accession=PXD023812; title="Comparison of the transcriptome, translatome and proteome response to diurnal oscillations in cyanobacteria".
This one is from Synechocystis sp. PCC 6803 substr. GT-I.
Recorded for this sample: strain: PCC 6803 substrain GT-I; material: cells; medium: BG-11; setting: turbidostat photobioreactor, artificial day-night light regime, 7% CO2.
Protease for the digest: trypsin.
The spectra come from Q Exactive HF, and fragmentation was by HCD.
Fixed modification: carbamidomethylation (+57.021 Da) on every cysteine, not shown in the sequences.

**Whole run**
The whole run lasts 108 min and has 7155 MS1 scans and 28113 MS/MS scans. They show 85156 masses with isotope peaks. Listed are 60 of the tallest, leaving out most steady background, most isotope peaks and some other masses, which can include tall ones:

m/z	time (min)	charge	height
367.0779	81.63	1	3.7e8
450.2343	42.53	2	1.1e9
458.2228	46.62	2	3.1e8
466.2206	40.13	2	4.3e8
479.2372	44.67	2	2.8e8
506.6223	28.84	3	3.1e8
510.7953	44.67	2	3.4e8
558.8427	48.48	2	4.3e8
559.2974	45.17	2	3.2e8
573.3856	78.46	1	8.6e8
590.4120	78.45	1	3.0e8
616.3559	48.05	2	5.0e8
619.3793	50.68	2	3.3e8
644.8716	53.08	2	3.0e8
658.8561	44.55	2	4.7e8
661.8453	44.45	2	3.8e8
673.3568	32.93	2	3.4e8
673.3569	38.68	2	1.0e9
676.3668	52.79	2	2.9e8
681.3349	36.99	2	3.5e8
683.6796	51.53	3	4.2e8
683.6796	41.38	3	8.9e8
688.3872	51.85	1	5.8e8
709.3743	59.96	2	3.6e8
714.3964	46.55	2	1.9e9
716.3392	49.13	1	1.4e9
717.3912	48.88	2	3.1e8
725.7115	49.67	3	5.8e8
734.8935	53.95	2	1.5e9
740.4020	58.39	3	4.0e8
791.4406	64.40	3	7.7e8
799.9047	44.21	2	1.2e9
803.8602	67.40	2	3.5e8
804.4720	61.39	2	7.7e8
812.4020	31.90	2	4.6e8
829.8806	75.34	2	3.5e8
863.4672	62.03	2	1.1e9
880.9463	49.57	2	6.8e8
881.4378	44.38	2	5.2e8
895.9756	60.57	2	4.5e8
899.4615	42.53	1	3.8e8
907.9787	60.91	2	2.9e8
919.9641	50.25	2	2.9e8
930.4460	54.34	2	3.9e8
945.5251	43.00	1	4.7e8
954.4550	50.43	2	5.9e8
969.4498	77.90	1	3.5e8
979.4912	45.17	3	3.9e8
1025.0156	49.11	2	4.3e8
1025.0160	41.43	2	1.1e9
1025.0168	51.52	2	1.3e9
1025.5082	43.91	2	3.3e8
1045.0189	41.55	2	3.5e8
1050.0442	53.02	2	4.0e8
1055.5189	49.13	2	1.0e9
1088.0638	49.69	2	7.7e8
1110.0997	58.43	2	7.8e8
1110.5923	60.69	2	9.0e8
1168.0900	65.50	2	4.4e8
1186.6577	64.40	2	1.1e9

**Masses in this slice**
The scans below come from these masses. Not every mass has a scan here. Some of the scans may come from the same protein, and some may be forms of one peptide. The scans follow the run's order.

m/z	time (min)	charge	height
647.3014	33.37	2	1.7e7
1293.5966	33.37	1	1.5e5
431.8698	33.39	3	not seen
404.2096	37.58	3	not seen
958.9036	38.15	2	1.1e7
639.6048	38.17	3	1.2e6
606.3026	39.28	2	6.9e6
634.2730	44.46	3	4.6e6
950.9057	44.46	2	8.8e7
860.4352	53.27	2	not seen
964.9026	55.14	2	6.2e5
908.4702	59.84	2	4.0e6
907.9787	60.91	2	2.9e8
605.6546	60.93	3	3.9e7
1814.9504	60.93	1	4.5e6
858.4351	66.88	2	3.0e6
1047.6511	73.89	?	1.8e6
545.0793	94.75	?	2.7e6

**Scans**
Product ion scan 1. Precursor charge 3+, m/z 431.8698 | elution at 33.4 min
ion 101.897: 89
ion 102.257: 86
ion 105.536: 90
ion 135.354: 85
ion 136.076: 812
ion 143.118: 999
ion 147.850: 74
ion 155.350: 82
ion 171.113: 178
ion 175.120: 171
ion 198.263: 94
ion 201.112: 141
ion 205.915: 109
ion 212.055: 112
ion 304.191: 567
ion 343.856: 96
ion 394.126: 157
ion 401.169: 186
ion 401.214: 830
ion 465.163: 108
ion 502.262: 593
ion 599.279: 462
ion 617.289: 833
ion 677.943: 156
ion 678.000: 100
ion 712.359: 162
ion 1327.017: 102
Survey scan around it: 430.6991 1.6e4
Assigned peaks: y1 +R = 175.120; y3 +PE = 401.214; y3^2 = 201.112; y4 +T = 502.262; y5 +D = 617.289; b2 +AV = 171.113; b4 +DD = 401.169; y5-H2O = 599.279; y6-H2O = 712.359; a2 = 143.118; int(DDY) = 394.126; imm. Y = 136.076
Proposed sequence: AVDDYIDTPER
Match probability: 99%
Source protein: Elongation factor Tu (tuf, P74227)

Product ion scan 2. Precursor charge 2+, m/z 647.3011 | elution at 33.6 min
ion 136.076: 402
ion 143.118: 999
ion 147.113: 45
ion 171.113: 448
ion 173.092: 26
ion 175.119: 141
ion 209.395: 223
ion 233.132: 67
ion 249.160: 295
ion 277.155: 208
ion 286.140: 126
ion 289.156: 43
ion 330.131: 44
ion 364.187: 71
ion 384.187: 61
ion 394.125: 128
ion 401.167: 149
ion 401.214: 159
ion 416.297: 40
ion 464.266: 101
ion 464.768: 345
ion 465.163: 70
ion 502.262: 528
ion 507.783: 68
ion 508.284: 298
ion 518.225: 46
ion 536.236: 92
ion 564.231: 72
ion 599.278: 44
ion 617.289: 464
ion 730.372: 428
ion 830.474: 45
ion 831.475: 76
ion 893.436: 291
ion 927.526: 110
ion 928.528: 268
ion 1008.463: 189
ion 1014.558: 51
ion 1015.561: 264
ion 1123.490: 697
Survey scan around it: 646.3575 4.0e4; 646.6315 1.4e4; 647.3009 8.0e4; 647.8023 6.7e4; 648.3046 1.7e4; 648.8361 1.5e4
Same neutral mass as scan 1, at another charge and at about the same time. Shared peaks include that scan's b2, b4, y1, y3, y4 and y5.
Assigned peaks: y1 +R = 175.119; y3 +PE = 401.214; y4 +T = 502.262; y5 +D = 617.289; y6 +I = 730.372; y7 +Y = 893.436; y8 +D = 1008.463; y9 +D = 1123.490; b2 +AV = 171.113; b3 +D = 286.140; b4 +D = 401.167; b5 +Y = 564.231; y3-NH3 = 384.187; y5-H2O = 599.278; a2 = 143.118; a5 = 536.236; int(VDD) = 330.131; int(DDY) = 394.125; imm. Y = 136.076
Proposed sequence: AVDDYIDTPER
Match probability: 99%
Source protein: Elongation factor Tu (tuf, P74227)
Looks chimeric with: YLSPGELDRIK/2 at m/z 645.86, with y1 = 147.113; b2 = 277.155; b3 = 364.187; y3 = 416.297; y7 = 830.474; y8 = 927.526; y9 = 1014.558

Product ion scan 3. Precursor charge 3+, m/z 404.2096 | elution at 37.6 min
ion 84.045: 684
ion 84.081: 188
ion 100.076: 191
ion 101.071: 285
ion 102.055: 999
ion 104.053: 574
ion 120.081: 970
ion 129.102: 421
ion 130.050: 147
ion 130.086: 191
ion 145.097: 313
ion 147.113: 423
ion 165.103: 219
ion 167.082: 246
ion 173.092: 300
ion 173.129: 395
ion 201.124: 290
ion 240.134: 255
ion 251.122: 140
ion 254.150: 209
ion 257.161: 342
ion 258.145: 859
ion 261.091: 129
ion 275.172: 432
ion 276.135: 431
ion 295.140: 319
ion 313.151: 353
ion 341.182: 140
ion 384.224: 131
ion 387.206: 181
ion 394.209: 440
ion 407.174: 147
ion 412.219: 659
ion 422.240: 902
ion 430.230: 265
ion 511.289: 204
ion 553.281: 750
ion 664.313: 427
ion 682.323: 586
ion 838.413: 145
Assigned peaks: y1 +K = 147.113; y2 +Q = 275.172; y3 +F = 422.240; y4 +M = 553.281; y5 +E = 682.323; y7 +GV = 838.413; b2 +AT = 173.092; b5 +VTG = 430.230; y1-H2O = 129.102; y1-NH3 = 130.086; y2-H2O = 257.161; y2-NH3 = 258.145; y5-H2O = 664.313; b3-H2O = 254.150; b5-H2O = 412.219; b6-H2O = 511.289; a2 = 145.097; int(TV-CO) = 173.129; int(TV) = 201.124; int(EM) = 261.091; int(FQ) = 276.135; int(MFQ) = 407.174; imm. E-H2O = 84.045; imm. K-NH3 = 84.081; imm. Q = 101.071; imm. E = 102.055; imm. M = 104.053; imm. F = 120.081
Proposed sequence: ATVTGVEMFQK
Match probability: 99%
Source protein: Elongation factor Tu (tuf, P74227)

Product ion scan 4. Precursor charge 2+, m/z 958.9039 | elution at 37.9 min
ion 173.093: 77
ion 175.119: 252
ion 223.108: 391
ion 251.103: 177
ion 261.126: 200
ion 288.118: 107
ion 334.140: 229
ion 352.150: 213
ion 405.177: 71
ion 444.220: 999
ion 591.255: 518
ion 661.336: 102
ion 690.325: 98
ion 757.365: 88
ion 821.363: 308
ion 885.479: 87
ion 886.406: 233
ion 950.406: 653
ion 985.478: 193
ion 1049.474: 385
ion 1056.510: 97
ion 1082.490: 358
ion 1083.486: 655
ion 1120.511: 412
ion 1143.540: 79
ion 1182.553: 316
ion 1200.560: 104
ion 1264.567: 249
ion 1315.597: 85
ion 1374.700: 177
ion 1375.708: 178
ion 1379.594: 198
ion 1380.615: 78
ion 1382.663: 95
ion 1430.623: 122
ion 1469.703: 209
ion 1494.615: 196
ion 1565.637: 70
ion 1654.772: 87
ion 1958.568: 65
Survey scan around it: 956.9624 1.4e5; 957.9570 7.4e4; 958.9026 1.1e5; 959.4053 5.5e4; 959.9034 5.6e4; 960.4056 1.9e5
Assigned peaks: y1 +R = 175.119; y4 +PGD = 444.220; y5 +M[Oxidation] = 591.255; y6 +V = 690.325; y7 +M = 821.363; y8 +E = 950.406; y9 +V = 1049.474; y10 +A = 1120.511; y12 +GS = 1264.567; y13 +D = 1379.594; y14 +D = 1494.615; b2 +SY = 251.103; b3 +T = 352.150; y7-CH4SO = 757.365; y8-CH4SO = 886.406; y9-CH4SO = 985.478; y10-CH4SO = 1056.510; y11-CH4SO = 1143.540; y12-CH4SO = 1200.560; y13-CH4SO = 1315.597; y14-CH4SO = 1430.623; b3-H2O = 334.140; b4-H2O = 405.177; a2 = 223.108; int(TA) = 173.093; int(TAD) = 288.118
Proposed sequence: SYTADDGSAVEMVM[Oxidation]PGDR
Match probability: 99%
Source protein: Elongation factor Tu (tuf, P74227)

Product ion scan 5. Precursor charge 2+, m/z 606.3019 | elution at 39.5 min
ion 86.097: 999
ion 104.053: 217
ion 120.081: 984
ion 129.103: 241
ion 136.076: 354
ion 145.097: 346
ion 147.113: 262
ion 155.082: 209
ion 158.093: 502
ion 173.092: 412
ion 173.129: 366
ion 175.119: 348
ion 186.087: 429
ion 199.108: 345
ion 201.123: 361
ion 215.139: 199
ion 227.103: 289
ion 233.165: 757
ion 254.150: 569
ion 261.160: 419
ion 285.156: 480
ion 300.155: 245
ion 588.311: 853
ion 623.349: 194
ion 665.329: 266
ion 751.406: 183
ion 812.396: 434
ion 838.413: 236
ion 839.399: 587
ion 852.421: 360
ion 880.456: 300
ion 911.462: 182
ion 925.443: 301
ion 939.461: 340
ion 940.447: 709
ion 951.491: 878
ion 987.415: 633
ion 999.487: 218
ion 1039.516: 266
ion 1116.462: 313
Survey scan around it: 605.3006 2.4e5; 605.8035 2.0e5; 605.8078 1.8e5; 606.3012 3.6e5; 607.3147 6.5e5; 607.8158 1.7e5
Against scan 3, this peptide measures about 0.98 Da heavier. Recurring here: scan 3's b2 and y1. Moved by the same mass: that scan's y7 to 839.399.
Assigned peaks: y1 +K = 147.113; y7 = 839.399; y8 +T = 940.447; y9 +V = 1039.516; b2 +AT = 173.092; y1-H2O = 129.103; b2-H2O = 155.082; b3-H2O = 254.150; a2 = 145.097; imm. M = 104.053; imm. F = 120.081
Proposed sequence: ATVTGVEMFQ[Deamidated]K
Match probability: 80%
Source protein: Elongation factor Tu (tuf, P74227), if the peptide is right

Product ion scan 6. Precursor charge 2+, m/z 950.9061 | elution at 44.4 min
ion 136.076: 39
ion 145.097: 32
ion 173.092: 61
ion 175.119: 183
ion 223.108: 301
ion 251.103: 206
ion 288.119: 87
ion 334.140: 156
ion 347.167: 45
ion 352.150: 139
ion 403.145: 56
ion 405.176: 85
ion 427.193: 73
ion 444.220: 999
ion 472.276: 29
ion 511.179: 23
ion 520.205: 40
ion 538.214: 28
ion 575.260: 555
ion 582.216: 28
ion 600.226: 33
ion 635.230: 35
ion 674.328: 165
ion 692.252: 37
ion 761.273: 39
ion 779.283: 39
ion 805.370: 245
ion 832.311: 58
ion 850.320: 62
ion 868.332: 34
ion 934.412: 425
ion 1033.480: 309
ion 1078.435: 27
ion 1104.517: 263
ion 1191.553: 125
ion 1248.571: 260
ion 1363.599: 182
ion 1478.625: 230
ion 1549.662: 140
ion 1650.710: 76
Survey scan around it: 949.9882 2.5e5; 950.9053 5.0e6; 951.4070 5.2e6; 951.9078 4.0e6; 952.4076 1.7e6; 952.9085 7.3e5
Against scan 4, the neutral mass is about 16.00 Da lighter. The peaks in common include that scan's b2, b3, y1 and y4. Moved by the same mass: that scan's y5 to 575.260, y6 to 674.328, y7 to 805.370, y8 to 934.412, y9 to 1033.480.
Assigned peaks: y1 +R = 175.119; y3 +GD = 347.167; y4 +P = 444.220; y5 +M = 575.260; y6 +V = 674.328; y7 +M = 805.370; y8 +E = 934.412; y9 +V = 1033.480; y10 +A = 1104.517; y11 +S = 1191.553; y12 +G = 1248.571; y13 +D = 1363.599; y14 +D = 1478.625; y15 +A = 1549.662; y16 +T = 1650.710; b2 +SY = 251.103; b3 +T = 352.150; b5 +AD = 538.214; b9 = 868.332; y4-NH3 = 427.193; b3-H2O = 334.140; b4-H2O = 405.176; b5-H2O = 520.205; b6-H2O = 635.230; b7-H2O = 692.252; b8-H2O = 779.283; b9-H2O = 850.320; b11-H2O = 1078.435; a2 = 223.108; int(TA-CO) = 145.097; int(TA) = 173.092; int(TAD) = 288.119; int(TADD) = 403.145; imm. Y = 136.076
Proposed sequence: SYTADDGSAVEMVMPGDR
Match probability: 99%
Source protein: Elongation factor Tu (tuf, P74227)

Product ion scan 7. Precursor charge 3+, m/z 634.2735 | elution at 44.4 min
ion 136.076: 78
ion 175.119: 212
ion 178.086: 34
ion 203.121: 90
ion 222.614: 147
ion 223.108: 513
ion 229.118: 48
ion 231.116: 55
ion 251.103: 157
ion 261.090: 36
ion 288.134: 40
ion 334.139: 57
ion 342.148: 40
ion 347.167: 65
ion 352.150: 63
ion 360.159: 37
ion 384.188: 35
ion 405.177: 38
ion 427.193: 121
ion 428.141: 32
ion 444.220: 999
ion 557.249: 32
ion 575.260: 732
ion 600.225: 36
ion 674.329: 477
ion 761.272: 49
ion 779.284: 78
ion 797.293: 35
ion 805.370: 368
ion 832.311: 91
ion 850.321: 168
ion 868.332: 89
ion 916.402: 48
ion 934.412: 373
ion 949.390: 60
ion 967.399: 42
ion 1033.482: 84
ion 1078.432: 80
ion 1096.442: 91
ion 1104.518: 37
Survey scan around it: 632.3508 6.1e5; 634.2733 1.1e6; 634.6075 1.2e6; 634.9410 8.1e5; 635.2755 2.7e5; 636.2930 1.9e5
Same neutral mass as scan 6, in a different charge state and at about the same time. Recurring here: that scan's y3, y4, y5, y6, y7, y8, y9 and y10.
Assigned peaks: y1 +R = 175.119; y3 +GD = 347.167; y4 +P = 444.220; y4^2 = 222.614; y5 +M = 575.260; y5^2 = 288.134; y6 +V = 674.329; y7 +M = 805.370; y8 +E = 934.412; y9 +V = 1033.482; y10 +A = 1104.518; b2 +SY = 251.103; b3 +T = 352.150; b8 = 797.293; b9 +A = 868.332; b10 +V = 967.399; b11 +E = 1096.442; y4-NH3 = 427.193; y5-H2O = 557.249; y8-H2O = 916.402; b3-H2O = 334.139; b4-H2O = 405.177; b8-H2O = 779.284; b9-H2O = 850.321; b10-H2O = 949.390; b11-H2O = 1078.432; a2 = 223.108; int(MV-CO) = 203.121; int(VE) = 229.118; int(MV) = 231.116; int(EM) = 261.090; int(VEM-H2O) = 342.148; int(VEM) = 360.159; imm. Y = 136.076
Proposed sequence: SYTADDGSAVEMVMPGDR
Match probability: 99%
Source protein: Elongation factor Tu (tuf, P74227)

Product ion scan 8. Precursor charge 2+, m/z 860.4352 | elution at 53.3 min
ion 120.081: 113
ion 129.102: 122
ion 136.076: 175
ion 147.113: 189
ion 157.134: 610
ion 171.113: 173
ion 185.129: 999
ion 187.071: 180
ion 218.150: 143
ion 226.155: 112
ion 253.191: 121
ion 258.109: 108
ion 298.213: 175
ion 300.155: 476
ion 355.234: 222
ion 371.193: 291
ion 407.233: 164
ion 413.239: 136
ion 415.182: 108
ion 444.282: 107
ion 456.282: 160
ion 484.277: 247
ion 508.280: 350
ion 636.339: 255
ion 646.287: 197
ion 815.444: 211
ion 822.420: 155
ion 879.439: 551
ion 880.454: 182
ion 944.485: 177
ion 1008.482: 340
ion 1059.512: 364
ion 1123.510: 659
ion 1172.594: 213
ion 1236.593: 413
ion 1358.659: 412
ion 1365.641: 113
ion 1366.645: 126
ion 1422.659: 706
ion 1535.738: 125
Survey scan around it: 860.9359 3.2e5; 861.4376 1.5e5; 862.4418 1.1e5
Assigned peaks: y1 +K = 147.113; y3 +M[Oxidation]L = 407.233; y4 +T = 508.280; y5 +Q = 636.339; y6 +W = 822.420; y7 +G = 879.439; y8 +E = 1008.482; y9 +D = 1123.510; y10 +L = 1236.593; y11 +E = 1365.641; y12 +G = 1422.659; y13 +I = 1535.738; b2 +AL = 185.129; b3 +I = 298.213; b4 +G = 355.234; b5 +E = 484.277; y1-H2O = 129.102; y4-CH4SO = 444.282; y7-CH4SO = 815.444; y8-CH4SO = 944.485; y9-CH4SO = 1059.512; y10-CH4SO = 1172.594; y12-CH4SO = 1358.659; a2 = 157.134; a5 = 456.282; int(IG) = 171.113; int(GE) = 187.071; int(IGE) = 300.155; int(LIGE) = 413.239; int(GELD) = 415.182; y11 13C = 1366.645
Proposed sequence: ALIGELDEGWQTM[Oxidation]LK
Match probability: 99%
Source protein: Probable thylakoid lumen protein sll0997 (sll0997, P73126)

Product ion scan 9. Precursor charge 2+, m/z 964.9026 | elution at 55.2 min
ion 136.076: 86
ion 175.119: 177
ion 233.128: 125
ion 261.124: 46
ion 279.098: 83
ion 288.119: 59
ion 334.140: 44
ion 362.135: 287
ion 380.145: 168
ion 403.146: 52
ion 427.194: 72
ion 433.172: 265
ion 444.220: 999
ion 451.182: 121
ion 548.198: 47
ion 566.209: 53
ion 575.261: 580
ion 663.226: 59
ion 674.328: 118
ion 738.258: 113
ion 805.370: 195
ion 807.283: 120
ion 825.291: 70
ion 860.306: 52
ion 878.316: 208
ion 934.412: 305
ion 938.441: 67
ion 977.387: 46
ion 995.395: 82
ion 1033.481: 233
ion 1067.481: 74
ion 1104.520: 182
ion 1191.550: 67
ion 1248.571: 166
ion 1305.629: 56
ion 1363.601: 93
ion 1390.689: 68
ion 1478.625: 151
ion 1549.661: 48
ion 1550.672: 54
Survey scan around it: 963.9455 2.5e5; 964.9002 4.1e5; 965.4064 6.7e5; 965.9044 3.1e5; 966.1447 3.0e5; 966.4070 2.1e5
Against scan 7, the neutral mass is about 27.99 Da heavier. Shared peaks include that scan's y1, y4, y5, y6, y7, y8, y9 and y10. Moved by the same mass: that scan's b2 to 279.098, b3 to 380.145, b8 to 825.291, b10 to 995.395.
Assigned peaks: y1 +R = 175.119; y4 +PGD = 444.220; y5 +M = 575.261; y6 +V = 674.328; y7 +M = 805.370; y8 +E = 934.412; y9 +V = 1033.481; y10 +A = 1104.520; y11 +S = 1191.550; y12 +G = 1248.571; y13 +D = 1363.601; y14 +D = 1478.625; y15 +A = 1549.661; b2 +S[Formyl]Y = 279.098; b3 +T = 380.145; b4 +A = 451.182; b5 +D = 566.209; b7 +DG = 738.258; b8 +S = 825.291; b10 +AV = 995.395; y4-NH3 = 427.194; b3-H2O = 362.135; b4-H2O = 433.172; b5-H2O = 548.198; b6-H2O = 663.226; b8-H2O = 807.283; b9-H2O = 878.316; b10-H2O = 977.387; int(TAD) = 288.119; int(TADD) = 403.146; imm. Y = 136.076; y15 13C = 1550.672
Proposed sequence: S[Formyl]YTADDGSAVEMVMPGDR
Match probability: 55%
Could also be: [Formyl]-SYTADDGSAVEMVMPGDR (confidence 30%)
These differ only in where the modification sits.
Source protein: Elongation factor Tu (tuf, P74227)

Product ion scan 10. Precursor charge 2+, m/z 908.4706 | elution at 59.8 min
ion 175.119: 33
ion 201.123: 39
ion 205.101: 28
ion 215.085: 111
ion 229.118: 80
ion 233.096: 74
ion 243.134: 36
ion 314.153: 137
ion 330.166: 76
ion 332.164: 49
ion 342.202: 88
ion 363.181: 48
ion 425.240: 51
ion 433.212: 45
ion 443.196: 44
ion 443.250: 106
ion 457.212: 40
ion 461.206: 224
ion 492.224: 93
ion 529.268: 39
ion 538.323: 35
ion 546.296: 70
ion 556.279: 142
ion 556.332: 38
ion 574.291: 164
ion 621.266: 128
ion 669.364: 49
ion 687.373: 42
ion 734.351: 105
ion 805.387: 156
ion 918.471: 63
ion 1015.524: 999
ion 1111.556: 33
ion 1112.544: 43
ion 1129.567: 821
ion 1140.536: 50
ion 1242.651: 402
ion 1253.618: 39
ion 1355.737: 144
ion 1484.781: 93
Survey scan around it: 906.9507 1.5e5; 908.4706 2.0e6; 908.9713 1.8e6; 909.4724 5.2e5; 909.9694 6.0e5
Assigned peaks: y1 +R = 175.119; y3 +GM = 363.181; y4 +Q[Deamidated] = 492.224; y5 +E = 621.266; y6 +I = 734.351; y7 +A = 805.387; y8 +I = 918.471; y9 +P = 1015.524; y10 +N = 1129.567; y11 +I = 1242.651; y12 +L = 1355.737; y13 +E = 1484.781; b2 +MT = 233.096; b3 +V = 332.164; b4 +E = 461.206; b5 +L = 574.291; b6 +I = 687.373; y10-H2O = 1111.556; y10-NH3 = 1112.544; b2-H2O = 215.085; b3-H2O = 314.153; b4-H2O = 443.196; b5-H2O = 556.279; b6-H2O = 669.364; a2 = 205.101; a4 = 433.212; a5 = 546.296; int(TV) = 201.123; int(VE) = 229.118; int(EL) = 243.134; int(TVE) = 330.166; int(VEL) = 342.202; int(TVEL) = 443.250
Proposed sequence: MTVELINPIAIEQ[Deamidated]GMR
Match probability: 99%
Source protein: Elongation factor Tu (tuf, P74227)

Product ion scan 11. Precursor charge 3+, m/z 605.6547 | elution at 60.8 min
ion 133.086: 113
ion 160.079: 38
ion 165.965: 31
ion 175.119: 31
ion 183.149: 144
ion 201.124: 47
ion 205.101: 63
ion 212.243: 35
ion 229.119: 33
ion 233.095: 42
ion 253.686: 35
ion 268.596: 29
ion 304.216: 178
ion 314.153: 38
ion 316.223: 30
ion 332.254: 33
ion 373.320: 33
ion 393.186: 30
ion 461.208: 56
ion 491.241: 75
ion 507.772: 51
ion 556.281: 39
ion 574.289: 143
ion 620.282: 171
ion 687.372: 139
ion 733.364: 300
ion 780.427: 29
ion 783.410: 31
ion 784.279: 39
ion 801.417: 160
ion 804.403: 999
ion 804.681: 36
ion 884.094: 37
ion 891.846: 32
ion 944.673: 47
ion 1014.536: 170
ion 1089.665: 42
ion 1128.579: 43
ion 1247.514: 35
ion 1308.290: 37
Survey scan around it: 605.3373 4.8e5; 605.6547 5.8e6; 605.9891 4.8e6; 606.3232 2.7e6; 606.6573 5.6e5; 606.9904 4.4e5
Compared with scan 10, the neutral mass is about 0.98 Da lighter. Recurring here: scan 10's b2, b4, b5, b6 and y1. Shifted by that mass: scan 10's y4 to 491.241, y5 to 620.282, y6 to 733.364, y7 to 804.403, y9 to 1014.536.
Assigned peaks: y1 +R = 175.119; y4 +QGM = 491.241; y5 +E = 620.282; y6 +I = 733.364; y7 +A = 804.403; y9 +PI = 1014.536; y9^2 = 507.772; y10 +N = 1128.579; b2 +MT = 233.095; b4 +VE = 461.208; b5 +L = 574.289; b6 +I = 687.372; b7 +N = 801.417; b3-H2O = 314.153; b5-H2O = 556.281; b7-H2O = 783.410; a2 = 205.101; int(TV) = 201.124; int(VE) = 229.119
Proposed sequence: MTVELINPIAIEQGMR
Match probability: 99%
Source protein: Elongation factor Tu (tuf, P74227)

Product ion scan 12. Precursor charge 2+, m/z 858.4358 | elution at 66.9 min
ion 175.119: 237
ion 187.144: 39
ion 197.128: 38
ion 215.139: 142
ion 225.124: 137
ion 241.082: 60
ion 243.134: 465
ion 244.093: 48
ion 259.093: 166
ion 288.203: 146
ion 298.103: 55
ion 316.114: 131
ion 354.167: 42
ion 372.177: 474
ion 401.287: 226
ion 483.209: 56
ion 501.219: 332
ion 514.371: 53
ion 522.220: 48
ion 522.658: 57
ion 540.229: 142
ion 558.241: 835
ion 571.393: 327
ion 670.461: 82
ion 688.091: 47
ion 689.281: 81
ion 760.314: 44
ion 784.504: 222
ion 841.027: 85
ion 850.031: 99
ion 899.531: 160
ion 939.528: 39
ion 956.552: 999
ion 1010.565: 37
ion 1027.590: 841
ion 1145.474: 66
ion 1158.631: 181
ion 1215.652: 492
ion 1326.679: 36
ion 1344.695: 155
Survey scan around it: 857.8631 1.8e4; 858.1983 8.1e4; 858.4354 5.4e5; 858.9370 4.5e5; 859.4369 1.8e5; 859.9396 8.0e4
Assigned peaks: y1 +R = 175.119; y2 +L = 288.203; y3 +L = 401.287; y4 +L = 514.371; y5 +G = 571.393; y6 +V = 670.461; y7 +N = 784.504; y8 +D = 899.531; y9 +G = 956.552; y10 +A = 1027.590; y11 +M = 1158.631; y12 +G = 1215.652; y13 +E = 1344.695; b2 +[Formyl]-TL = 243.134; b3 +E = 372.177; b4 +E = 501.219; b5 +G = 558.241; b6 +M = 689.281; b7 +A = 760.314; b11 = 1145.474; y9-NH3 = 939.528; y10-NH3 = 1010.565; y13-H2O = 1326.679; b2-H2O = 225.124; b3-H2O = 354.167; b4-H2O = 483.209; b5-H2O = 540.229; a2 = 215.139; int(EE-H2O) = 241.082; int(AGD) = 244.093; int(EE) = 259.093; int(EEG-H2O) = 298.103; int(EEG) = 316.114
Proposed sequence: [Formyl]-TLEEGMAGDNVGLLLR
Match probability: 60%
Could also be: T[Formyl]LEEGMAGDNVGLLLR (confidence 25%)
These differ only in where the modification sits.
Source protein: Elongation factor Tu (tuf, P74227)

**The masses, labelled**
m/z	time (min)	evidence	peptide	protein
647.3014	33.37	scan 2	AVDDYIDTPER	tuf
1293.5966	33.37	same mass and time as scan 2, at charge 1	AVDDYIDTPER	tuf
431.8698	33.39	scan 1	AVDDYIDTPER	tuf
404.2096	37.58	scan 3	ATVTGVEMFQK	tuf
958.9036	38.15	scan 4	SYTADDGSAVEMVM[Oxidation]PGDR	tuf
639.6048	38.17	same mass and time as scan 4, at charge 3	SYTADDGSAVEMVM[Oxidation]PGDR	tuf
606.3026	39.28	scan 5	ATVTGVEMFQ[Deamidated]K (uncertain)	tuf, if the peptide is right
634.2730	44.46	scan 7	SYTADDGSAVEMVMPGDR	tuf
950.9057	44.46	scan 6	SYTADDGSAVEMVMPGDR	tuf
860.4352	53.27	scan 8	ALIGELDEGWQTM[Oxidation]LK	sll0997
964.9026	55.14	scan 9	S[Formyl]YTADDGSAVEMVMPGDR (site uncertain)	tuf
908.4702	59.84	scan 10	MTVELINPIAIEQ[Deamidated]GMR	tuf
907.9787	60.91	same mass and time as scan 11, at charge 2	MTVELINPIAIEQGMR	tuf
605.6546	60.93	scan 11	MTVELINPIAIEQGMR	tuf
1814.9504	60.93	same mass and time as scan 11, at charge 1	MTVELINPIAIEQGMR	tuf
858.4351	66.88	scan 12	[Formyl]-TLEEGMAGDNVGLLLR (site uncertain)	tuf
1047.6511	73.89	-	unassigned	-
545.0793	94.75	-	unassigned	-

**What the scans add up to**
- Scans 1, 2, 3, 4, 6, 7, 9, 10, 11 and 12: 5 peptides of Elongation factor Tu (tuf, P74227). These scans cover residues 195-205, 254-280, 344-361 and 364-379 of its 399 residues. Scan 5 may belong here too.